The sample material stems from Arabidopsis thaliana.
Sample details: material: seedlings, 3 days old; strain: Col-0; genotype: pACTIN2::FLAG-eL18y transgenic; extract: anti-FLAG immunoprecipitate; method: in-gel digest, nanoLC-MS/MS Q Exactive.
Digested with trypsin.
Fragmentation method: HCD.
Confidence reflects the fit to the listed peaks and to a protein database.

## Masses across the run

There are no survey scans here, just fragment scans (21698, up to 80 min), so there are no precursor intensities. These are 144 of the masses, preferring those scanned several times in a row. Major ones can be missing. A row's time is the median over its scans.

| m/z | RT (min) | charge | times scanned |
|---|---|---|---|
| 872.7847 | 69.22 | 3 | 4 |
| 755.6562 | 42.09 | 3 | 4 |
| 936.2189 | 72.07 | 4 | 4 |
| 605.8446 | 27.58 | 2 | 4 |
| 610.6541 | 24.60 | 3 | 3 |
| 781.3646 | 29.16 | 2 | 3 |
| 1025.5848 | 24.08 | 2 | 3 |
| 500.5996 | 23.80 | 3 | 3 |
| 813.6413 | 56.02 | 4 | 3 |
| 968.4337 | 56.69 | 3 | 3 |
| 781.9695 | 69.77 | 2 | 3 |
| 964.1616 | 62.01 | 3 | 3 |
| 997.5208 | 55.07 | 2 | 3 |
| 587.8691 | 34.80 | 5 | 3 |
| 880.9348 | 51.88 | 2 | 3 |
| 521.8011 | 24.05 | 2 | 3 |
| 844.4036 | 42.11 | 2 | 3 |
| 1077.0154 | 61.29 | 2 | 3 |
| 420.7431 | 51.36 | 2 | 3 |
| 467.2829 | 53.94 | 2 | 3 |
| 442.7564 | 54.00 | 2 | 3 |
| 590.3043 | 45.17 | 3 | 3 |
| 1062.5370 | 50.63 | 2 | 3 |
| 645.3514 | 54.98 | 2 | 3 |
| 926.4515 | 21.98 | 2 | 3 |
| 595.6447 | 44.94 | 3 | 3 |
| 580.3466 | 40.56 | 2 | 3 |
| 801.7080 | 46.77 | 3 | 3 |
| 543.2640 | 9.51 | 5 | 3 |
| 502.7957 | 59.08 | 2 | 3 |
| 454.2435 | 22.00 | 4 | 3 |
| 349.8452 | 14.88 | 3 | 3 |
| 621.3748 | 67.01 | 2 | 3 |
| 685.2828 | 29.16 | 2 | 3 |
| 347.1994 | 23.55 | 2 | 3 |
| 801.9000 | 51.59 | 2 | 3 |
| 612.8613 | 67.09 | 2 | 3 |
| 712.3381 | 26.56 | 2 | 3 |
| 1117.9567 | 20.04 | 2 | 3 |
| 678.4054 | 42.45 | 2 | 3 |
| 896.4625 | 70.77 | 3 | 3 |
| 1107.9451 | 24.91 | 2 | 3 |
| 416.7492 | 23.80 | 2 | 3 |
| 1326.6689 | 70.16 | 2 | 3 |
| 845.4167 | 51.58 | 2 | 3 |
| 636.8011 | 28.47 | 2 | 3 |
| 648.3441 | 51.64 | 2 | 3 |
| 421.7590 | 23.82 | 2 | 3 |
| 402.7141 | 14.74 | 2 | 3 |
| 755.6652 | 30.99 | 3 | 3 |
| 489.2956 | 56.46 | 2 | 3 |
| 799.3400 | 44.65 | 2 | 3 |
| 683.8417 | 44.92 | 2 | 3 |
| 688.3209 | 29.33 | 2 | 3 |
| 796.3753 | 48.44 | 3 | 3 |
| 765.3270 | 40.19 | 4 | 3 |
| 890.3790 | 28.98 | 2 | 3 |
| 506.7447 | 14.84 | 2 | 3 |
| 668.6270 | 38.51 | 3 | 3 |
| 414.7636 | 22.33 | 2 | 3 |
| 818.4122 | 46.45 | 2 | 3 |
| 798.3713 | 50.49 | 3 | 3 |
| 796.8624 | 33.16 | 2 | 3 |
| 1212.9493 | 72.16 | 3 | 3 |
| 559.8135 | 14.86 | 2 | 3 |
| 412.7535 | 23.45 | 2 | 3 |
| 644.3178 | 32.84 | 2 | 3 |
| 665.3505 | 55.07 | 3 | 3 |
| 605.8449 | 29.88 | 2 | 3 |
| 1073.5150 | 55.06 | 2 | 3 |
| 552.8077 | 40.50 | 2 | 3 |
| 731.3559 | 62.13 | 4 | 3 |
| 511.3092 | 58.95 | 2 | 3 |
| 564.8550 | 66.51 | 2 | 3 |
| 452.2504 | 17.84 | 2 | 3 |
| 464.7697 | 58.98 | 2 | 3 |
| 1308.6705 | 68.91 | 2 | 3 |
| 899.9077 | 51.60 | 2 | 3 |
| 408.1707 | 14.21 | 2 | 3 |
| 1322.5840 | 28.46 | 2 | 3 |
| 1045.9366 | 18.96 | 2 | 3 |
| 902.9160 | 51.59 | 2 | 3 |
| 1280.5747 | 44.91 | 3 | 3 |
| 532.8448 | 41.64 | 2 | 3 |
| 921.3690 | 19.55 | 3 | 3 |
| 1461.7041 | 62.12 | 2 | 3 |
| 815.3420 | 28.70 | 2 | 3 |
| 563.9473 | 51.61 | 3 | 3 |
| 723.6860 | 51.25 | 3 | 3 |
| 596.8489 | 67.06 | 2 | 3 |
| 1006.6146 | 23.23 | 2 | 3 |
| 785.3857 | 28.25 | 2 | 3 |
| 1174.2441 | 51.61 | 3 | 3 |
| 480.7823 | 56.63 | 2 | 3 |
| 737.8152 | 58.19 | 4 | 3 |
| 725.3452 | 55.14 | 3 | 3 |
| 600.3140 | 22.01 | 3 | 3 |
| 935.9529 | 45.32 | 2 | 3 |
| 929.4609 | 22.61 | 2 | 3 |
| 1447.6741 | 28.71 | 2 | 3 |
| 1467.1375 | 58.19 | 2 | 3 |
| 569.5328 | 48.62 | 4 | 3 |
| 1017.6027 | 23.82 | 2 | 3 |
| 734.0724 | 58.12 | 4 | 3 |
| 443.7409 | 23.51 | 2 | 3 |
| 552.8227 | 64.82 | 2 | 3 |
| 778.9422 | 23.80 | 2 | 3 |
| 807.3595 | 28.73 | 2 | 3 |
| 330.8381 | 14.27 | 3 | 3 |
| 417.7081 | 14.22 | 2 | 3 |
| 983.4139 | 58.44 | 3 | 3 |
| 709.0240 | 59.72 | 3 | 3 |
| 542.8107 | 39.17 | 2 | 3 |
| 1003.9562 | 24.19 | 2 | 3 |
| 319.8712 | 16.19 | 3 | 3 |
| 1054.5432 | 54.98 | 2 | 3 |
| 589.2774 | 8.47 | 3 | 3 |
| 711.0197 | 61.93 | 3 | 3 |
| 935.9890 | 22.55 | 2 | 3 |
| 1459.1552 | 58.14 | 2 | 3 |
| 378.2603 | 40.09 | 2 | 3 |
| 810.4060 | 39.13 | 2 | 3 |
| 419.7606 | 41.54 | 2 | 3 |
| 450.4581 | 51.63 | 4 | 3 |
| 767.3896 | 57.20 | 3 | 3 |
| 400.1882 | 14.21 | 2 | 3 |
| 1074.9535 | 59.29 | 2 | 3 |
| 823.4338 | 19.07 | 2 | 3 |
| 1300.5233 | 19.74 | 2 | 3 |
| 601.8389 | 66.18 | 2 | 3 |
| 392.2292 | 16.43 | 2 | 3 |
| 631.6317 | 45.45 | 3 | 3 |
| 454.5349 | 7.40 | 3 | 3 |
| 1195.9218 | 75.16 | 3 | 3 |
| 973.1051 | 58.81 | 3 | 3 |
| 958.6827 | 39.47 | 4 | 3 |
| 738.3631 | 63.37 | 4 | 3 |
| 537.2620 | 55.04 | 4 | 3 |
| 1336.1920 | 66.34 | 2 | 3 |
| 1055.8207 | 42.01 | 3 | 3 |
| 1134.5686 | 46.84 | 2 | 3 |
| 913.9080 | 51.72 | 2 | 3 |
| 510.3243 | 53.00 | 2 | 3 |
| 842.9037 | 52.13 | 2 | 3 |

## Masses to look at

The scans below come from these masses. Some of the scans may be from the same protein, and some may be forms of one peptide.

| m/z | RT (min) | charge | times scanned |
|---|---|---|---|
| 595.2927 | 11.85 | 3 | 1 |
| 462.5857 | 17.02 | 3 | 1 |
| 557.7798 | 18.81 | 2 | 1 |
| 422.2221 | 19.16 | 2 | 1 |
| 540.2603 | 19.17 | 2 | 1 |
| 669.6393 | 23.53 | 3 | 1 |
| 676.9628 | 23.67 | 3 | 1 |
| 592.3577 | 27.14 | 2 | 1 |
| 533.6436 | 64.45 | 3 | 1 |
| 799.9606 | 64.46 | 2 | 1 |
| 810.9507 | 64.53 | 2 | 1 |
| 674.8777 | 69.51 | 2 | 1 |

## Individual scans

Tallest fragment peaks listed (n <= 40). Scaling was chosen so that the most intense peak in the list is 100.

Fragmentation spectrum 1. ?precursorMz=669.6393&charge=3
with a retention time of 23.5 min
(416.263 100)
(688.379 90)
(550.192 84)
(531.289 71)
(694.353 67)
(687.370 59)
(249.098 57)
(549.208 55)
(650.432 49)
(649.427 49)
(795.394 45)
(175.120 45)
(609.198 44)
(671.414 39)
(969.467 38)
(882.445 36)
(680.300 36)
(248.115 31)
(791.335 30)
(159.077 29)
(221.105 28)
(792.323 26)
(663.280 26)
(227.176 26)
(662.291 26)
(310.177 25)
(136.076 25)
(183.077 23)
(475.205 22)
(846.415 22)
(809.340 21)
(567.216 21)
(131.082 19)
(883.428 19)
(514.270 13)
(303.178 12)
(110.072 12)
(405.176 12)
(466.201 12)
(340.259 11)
Peaks accounted for: 175.12 -> y1+; 303.18 -> y2+; 416.26 -> y3+; 531.29 -> y4+; 694.35 -> y5+; 795.39 -> y6+; 969.47 -> y8+; 567.22 -> b5+; 680.30 -> b6+; 809.34 -> b7+; 405.18 -> b7++; 248.12 -> b2-H2O+; 249.10 -> b2-NH3+; 549.21 -> b5-H2O+; 550.19 -> b5-NH3+; 662.29 -> b6-H2O+; 663.28 -> b6-NH3+; 791.34 -> b7-H2O+; 792.32 -> b7-NH3+; 475.21 -> b9-H2O++; 131.08 -> int AS-CO; 159.08 -> int AS; 110.07 -> H immonium; 136.08 -> Y immonium
Sequence: QHEGDLEASASSTYDLQR (near certain)
From: Large ribosomal subunit protein P3y (RPP3B, Q9LVC9)

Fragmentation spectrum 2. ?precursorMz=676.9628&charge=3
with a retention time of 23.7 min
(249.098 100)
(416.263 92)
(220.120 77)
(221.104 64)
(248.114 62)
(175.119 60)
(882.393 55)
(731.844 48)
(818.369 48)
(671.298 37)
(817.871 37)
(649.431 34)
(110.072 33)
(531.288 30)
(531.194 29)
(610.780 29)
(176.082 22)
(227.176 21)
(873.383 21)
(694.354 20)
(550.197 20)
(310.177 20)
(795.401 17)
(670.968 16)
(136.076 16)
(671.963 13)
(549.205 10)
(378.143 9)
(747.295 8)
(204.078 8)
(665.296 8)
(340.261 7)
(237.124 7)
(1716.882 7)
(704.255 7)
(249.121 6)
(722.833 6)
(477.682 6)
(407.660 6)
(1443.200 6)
Peaks accounted for: 175.12 -> y1+; 416.26 -> y3+; 531.29 -> y4+; 694.35 -> y5+; 795.40 -> y6+; 731.84 -> y13++; 817.87 -> y15++; 882.39 -> y16++; 722.83 -> y13-H2O++; 873.38 -> y16-H2O++; 248.11 -> b2-H2O+; 249.10 -> b2-NH3+; 378.14 -> b3-NH3+; 549.21 -> b5-H2O+; 670.97 -> precursor-H2O+++; 671.30 -> precursor-NH3+++; 110.07 -> H immonium; 136.08 -> Y immonium; 818.37 -> y15++ iso1
Sequence: QHEGDLEASASSTYDLQR with a sodium ion in place of a proton (+21.982 Da); the site is not settled (toss-up)
From: Large ribosomal subunit protein P3y (RPP3B, Q9LVC9), if the peptide is right

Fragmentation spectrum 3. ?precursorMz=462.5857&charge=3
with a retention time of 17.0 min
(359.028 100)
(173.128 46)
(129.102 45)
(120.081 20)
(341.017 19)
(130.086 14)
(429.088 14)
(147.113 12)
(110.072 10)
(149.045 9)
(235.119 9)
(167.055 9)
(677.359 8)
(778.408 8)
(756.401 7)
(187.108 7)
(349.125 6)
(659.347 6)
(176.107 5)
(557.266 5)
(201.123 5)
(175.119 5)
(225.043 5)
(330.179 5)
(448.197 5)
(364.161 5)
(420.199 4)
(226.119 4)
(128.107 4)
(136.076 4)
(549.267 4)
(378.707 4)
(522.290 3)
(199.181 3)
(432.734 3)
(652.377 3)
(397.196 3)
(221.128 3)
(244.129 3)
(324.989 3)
Peaks accounted for: 147.11 -> y1+; 522.29 -> y4+; 659.35 -> y5+; 330.18 -> y5++; 756.40 -> y6+; 378.71 -> y6++; 201.12 -> b2+; 432.73 -> b8++; 129.10 -> y1-H2O+; 130.09 -> y1-NH3+; 173.13 -> a2+; 364.16 -> int PHE; 110.07 -> H immonium; 120.08 -> F immonium
Sequence: TVKDVSPHEFVK (very likely)
From: Small ribosomal subunit protein eS19x (RPS19C, Q9FNP8)

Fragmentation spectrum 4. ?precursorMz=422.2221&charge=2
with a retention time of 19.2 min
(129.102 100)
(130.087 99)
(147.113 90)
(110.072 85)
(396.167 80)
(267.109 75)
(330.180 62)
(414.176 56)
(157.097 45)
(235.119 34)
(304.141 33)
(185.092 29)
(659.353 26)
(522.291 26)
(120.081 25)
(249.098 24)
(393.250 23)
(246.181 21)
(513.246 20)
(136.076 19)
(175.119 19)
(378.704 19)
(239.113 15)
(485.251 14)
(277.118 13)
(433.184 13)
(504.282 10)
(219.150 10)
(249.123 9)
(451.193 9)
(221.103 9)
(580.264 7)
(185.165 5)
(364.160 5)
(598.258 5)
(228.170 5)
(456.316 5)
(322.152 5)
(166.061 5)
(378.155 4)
Relative to scan 3, the neutral mass is about 542.31 Da lighter. Recurring here: that scan's y1+, y4+, y5+, y5++ and y6++.
Peaks accounted for: 147.11 -> y1+; 246.18 -> y2+; 393.25 -> y3+; 522.29 -> y4+; 659.35 -> y5+; 330.18 -> y5++; 378.70 -> y6++; 185.09 -> b2+; 322.15 -> b3+; 451.19 -> b4+; 598.26 -> b5+; 129.10 -> y1-H2O+; 130.09 -> y1-NH3+; 228.17 -> y2-H2O+; 504.28 -> y4-H2O+; 304.14 -> b3-H2O+; 433.18 -> b4-H2O+; 157.10 -> a2+; 235.12 -> int PH; 239.11 -> int HE-CO; 249.10 -> int HE-H2O; 249.12 -> int EF-CO; 267.11 -> int HE; 277.12 -> int EF; 364.16 -> int PHE; 396.17 -> int HEF-H2O; 414.18 -> int HEF; 513.25 -> int HEFV; 110.07 -> H immonium; 120.08 -> F immonium
Sequence: SPHEFVK (near certain)
From: Small ribosomal subunit protein eS19x (RPS19C, Q9FNP8)

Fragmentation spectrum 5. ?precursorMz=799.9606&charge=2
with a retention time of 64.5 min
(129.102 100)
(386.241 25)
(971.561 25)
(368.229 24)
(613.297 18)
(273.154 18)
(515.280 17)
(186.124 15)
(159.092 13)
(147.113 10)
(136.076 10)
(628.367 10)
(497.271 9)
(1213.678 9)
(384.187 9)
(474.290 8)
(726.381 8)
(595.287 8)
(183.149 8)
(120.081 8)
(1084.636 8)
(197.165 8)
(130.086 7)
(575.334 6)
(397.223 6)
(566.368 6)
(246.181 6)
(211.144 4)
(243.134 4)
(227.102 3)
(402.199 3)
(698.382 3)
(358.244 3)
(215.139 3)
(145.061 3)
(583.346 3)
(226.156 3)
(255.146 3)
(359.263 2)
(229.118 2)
Peaks accounted for: 147.11 -> y1+; 246.18 -> y2+; 359.26 -> y3+; 474.29 -> y4+; 575.33 -> y5+; 971.56 -> y8+; 1084.64 -> y9+; 1213.68 -> y10+; 145.06 -> b2+; 273.15 -> b3+; 386.24 -> b4+; 515.28 -> b5+; 628.37 -> b6+; 129.10 -> y1-H2O+; 130.09 -> y1-NH3+; 255.15 -> b3-H2O+; 368.23 -> b4-H2O+; 497.27 -> b5-H2O+; 358.24 -> a4+; 183.15 -> int LP-CO; 186.12 -> int GK; 211.14 -> int LP; 215.14 -> int IE-CO; 229.12 -> int DI; 243.13 -> int IE; 397.22 -> int PLW; 613.30 -> int PLWTD; 726.38 -> int PLWTDI; 159.09 -> W immonium
Sequence: SGKIELPLWTDIVK (near certain)
From: Small ribosomal subunit protein eS19x (RPS19C, Q9FNP8) (or a close relative)

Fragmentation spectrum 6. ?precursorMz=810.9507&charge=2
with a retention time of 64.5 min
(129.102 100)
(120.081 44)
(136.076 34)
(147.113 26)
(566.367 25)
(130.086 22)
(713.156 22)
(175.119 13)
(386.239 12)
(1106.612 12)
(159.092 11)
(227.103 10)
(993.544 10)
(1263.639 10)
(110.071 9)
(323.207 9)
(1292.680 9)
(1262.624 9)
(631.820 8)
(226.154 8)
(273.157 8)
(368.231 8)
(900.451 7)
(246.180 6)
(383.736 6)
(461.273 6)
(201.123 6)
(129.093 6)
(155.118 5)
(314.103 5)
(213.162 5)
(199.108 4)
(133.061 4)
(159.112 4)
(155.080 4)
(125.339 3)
Against scan 5, this peptide measures about 21.98 Da heavier. Recurring here: scan 5's b3+, b4+, y1+ and y2+. Shifted by that mass: scan 5's y8+ to 993.54, y9+ to 1106.61.
Peaks accounted for: 147.11 -> y1+; 246.18 -> y2+; 993.54 -> y8+; 1106.61 -> y9+; 273.16 -> b3+; 386.24 -> b4+; 1262.62 -> b11+; 631.82 -> b11++; 129.10 -> y1-H2O+; 130.09 -> y1-NH3+; 368.23 -> b4-H2O+; 159.09 -> W immonium
Sequence: SGKIELPLWTDIVK + a sodium ion in place of a proton (+21.982 Da) (site open) (very likely)
From: Small ribosomal subunit protein eS19x (RPS19C, Q9FNP8) (or a close relative)

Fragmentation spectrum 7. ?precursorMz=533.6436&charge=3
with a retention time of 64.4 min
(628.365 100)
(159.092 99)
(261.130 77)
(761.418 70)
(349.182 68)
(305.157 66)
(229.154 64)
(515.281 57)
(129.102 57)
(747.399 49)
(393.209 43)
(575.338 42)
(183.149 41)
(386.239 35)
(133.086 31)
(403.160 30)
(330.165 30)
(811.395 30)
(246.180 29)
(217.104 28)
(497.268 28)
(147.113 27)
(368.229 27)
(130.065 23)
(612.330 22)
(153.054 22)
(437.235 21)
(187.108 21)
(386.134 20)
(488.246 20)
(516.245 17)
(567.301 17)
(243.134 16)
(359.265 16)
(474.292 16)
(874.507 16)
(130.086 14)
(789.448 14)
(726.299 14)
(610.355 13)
The same neutral mass as scan 5, at another charge and at about the same time. Recurring here: scan 5's b4+, b5+, b6+, y1+, y2+, y3+, y4+ and y5+.
Peaks accounted for: 147.11 -> y1+; 246.18 -> y2+; 359.27 -> y3+; 474.29 -> y4+; 575.34 -> y5+; 761.42 -> y6+; 874.51 -> y7+; 386.24 -> b4+; 515.28 -> b5+; 628.37 -> b6+; 129.10 -> y1-H2O+; 130.09 -> y1-NH3+; 229.15 -> y2-NH3+; 368.23 -> b4-H2O+; 497.27 -> b5-H2O+; 610.36 -> b6-H2O+; 243.13 -> int IE; 330.17 -> int TDI; 403.16 -> int WTD; 516.25 -> int LWTD; 159.09 -> W immonium
Sequence: SGKIELPLWTDIVK (near certain)
From: Small ribosomal subunit protein eS19x (RPS19C, Q9FNP8) (or a close relative)

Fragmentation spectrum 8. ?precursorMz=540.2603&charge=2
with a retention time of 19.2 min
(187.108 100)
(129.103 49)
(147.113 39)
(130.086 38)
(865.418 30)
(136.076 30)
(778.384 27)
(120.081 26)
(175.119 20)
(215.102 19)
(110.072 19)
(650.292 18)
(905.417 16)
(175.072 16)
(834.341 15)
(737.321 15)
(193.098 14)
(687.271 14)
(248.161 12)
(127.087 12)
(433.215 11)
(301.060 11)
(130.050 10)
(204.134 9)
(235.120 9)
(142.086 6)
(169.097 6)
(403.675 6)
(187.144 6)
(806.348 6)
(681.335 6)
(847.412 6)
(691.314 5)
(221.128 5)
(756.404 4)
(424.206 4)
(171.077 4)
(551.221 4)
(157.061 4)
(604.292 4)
Relative to scan 4, this peptide measures about 236.08 Da heavier. Recurring here: scan 4's y1+. Moved by the same mass: that scan's b4+ to 687.27 (b6+ here), b5+ to 834.34 (b7+ here).
Peaks accounted for: 147.11 -> y1+; 681.34 -> y5+; 778.38 -> y6+; 865.42 -> y7+; 433.22 -> y7++; 215.10 -> b2+; 687.27 -> b6+; 834.34 -> b7+; 129.10 -> y1-H2O+; 130.09 -> y1-NH3+; 847.41 -> y7-H2O+; 424.21 -> y7-H2O++; 187.11 -> a2+; 806.35 -> a7+; 235.12 -> int PH; 110.07 -> H immonium; 120.08 -> F immonium
Sequence: DVSPHEFVK with a sodium ion in place of a proton (+21.982 Da); the site is not settled (very likely)
From: Small ribosomal subunit protein eS19x (RPS19C, Q9FNP8)

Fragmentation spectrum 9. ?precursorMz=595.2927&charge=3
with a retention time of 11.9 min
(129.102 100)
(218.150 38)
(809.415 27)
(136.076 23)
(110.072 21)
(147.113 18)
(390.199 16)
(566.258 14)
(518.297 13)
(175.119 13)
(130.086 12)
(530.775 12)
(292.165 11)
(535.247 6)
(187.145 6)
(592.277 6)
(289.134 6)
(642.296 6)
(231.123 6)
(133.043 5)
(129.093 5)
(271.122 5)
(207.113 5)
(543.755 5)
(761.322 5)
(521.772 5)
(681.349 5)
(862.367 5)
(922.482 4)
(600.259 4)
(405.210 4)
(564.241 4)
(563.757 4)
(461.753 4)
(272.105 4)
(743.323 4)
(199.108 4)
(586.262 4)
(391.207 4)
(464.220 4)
Peaks accounted for: 147.11 -> y1+; 218.15 -> y2+; 390.20 -> y4+; 518.30 -> y5+; 681.35 -> y6+; 809.42 -> y8+; 405.21 -> y8++; 461.75 -> y9++; 289.13 -> b2+; 761.32 -> b7+; 862.37 -> b8+; 129.10 -> y1-H2O+; 130.09 -> y1-NH3+; 271.12 -> b2-H2O+; 272.11 -> b2-NH3+; 743.32 -> b7-H2O+; 543.76 -> b11-NH3++; 133.04 -> a1+; 292.17 -> int YK; 136.08 -> Y immonium
Sequence: C(cam)KANSEATLGAYKGDAK (near certain)
From: Fructose-bisphosphate aldolase 6, cytosolic (FBA6, Q9SJQ9)

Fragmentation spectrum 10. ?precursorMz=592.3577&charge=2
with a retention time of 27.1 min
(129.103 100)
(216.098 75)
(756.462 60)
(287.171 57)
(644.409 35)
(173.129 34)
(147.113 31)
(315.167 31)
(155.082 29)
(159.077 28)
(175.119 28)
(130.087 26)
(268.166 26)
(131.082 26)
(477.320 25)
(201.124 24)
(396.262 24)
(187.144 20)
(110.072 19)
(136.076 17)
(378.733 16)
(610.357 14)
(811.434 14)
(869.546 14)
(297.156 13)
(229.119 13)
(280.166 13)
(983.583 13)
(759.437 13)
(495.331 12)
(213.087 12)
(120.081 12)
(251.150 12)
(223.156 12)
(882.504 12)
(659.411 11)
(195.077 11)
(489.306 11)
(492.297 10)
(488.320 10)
Peaks accounted for: 147.11 -> y1+; 489.31 -> y4+; 659.41 -> y6+; 756.46 -> y7+; 378.73 -> y7++; 869.55 -> y8+; 159.08 -> b2+; 216.10 -> b3+; 315.17 -> b4+; 129.10 -> y1-H2O+; 130.09 -> y1-NH3+; 297.16 -> b4-H2O+; 131.08 -> a2+; 287.17 -> a4+; 268.17 -> int LPG; 396.26 -> int PGIK; 495.33 -> int PGIKV; 610.36 -> int PGIKVD
Sequence: SAGVLPGIKVDK (near certain)
From: Fructose-bisphosphate aldolase 6, cytosolic (FBA6, Q9SJQ9)

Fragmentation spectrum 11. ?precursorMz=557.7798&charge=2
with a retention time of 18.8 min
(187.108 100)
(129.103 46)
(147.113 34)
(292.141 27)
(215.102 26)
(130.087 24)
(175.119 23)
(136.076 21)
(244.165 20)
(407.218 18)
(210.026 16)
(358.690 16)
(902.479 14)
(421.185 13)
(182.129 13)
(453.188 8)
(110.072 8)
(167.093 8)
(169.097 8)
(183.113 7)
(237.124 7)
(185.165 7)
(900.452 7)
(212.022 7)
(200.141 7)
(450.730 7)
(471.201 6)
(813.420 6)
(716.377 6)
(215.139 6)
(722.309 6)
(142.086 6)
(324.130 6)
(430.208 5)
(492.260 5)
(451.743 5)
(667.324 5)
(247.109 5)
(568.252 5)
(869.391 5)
Peaks accounted for: 147.11 -> y1+; 716.38 -> y5+; 358.69 -> y5++; 813.42 -> y6+; 407.22 -> y6++; 900.45 -> y7+; 450.73 -> y7++; 215.10 -> b2+; 722.31 -> b6+; 869.39 -> b7+; 129.10 -> y1-H2O+; 130.09 -> y1-NH3+; 187.11 -> a2+; 292.14 -> int PH(cam); 324.13 -> int H(cam)E; 421.19 -> int PH(cam)E; 453.19 -> int H(cam)EF-H2O; 471.20 -> int H(cam)EF; 568.25 -> int PH(cam)EF; 667.32 -> int PH(cam)EFV; 110.07 -> H immonium
Sequence: DVSPH(cam)EFVK (toss-up) or DVSPHE(cam)FVK (long shot)
These differ only in where the modification sits.
From: Small ribosomal subunit protein eS19x (RPS19C, Q9FNP8), if the peptide is right

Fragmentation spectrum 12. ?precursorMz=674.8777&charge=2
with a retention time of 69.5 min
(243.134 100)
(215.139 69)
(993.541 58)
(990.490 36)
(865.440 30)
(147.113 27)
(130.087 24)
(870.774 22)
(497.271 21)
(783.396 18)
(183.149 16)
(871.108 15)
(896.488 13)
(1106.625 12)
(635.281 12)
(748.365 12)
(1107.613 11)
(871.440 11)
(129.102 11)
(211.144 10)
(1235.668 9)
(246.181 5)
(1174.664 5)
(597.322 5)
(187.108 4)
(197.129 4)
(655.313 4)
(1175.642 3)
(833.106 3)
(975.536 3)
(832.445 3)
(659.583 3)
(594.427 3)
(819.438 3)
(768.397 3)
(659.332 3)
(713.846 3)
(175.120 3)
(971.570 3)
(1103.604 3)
Relative to scan 6, the neutral mass is about 272.15 Da lighter. Recurring here: scan 6's y1+, y2+, y8+ and y9+. Shifted by that mass: that scan's b11+ to 990.49 (b8+ here).
Peaks accounted for: 147.11 -> y1+; 246.18 -> y2+; 597.32 -> y5+; 783.40 -> y6+; 896.49 -> y7+; 993.54 -> y8+; 497.27 -> y8++; 1106.63 -> y9+; 1235.67 -> y10+; 243.13 -> b2+; 990.49 -> b8+; 129.10 -> y1-H2O+; 130.09 -> y1-NH3+; 975.54 -> y8-H2O+; 215.14 -> a2+; 183.15 -> int LP-CO; 211.14 -> int LP; 635.28 -> int PLWTD(na); 748.37 -> int PLWTD(na)I
Sequence: IELPLWTDIVK with a sodium ion in place of a proton (+21.982 Da) (unlocalised) (very likely)
From: Small ribosomal subunit protein eS19x (RPS19C, Q9FNP8) (or a close relative)

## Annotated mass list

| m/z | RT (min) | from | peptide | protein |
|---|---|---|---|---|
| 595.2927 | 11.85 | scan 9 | C(cam)KANSEATLGAYKGDAK | FBA6 |
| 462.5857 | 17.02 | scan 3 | TVKDVSPHEFVK | RPS19C |
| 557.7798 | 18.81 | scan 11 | DVSPH(cam)EFVK (only a guess) | RPS19C, if the peptide is right |
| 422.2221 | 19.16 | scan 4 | SPHEFVK | RPS19C |
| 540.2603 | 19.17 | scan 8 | DVSPHEFVK with a sodium ion in place of a proton (+21.982 Da); the site is not settled | RPS19C |
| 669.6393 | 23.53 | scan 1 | QHEGDLEASASSTYDLQR | RPP3B |
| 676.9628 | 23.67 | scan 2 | QHEGDLEASASSTYDLQR, carrying a sodium ion in place of a proton (+21.982 Da) at an undetermined site (only a guess) | RPP3B, if the peptide is right |
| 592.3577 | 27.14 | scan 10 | SAGVLPGIKVDK | FBA6 |
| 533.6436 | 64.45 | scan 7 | SGKIELPLWTDIVK | RPS19C (or a close relative) |
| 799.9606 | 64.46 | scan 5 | SGKIELPLWTDIVK | RPS19C (or a close relative) |
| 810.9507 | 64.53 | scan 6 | SGKIELPLWTDIVK, carrying a sodium ion in place of a proton (+21.982 Da) at an undetermined site | RPS19C (or a close relative) |
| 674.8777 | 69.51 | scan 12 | IELPLWTDIVK and a sodium ion in place of a proton (+21.982 Da), position not fixed by the fragments | RPS19C (or a close relative) |

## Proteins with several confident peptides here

- Scans 3, 4, 5, 6, 7, 8 and 12: 5 peptides of Small ribosomal subunit protein eS19x (RPS19C, Q9FNP8). These scans cover residues 6-17 and 26-39 of its 143 residues. 2 of the peptides could also come from a close relative. Scan 11 may belong here too.
- Scans 9 and 10: 2 peptides of Fructose-bisphosphate aldolase 6, cytosolic (FBA6, Q9SJQ9). These scans cover residues 95-106 and 326-342 of its 358 residues.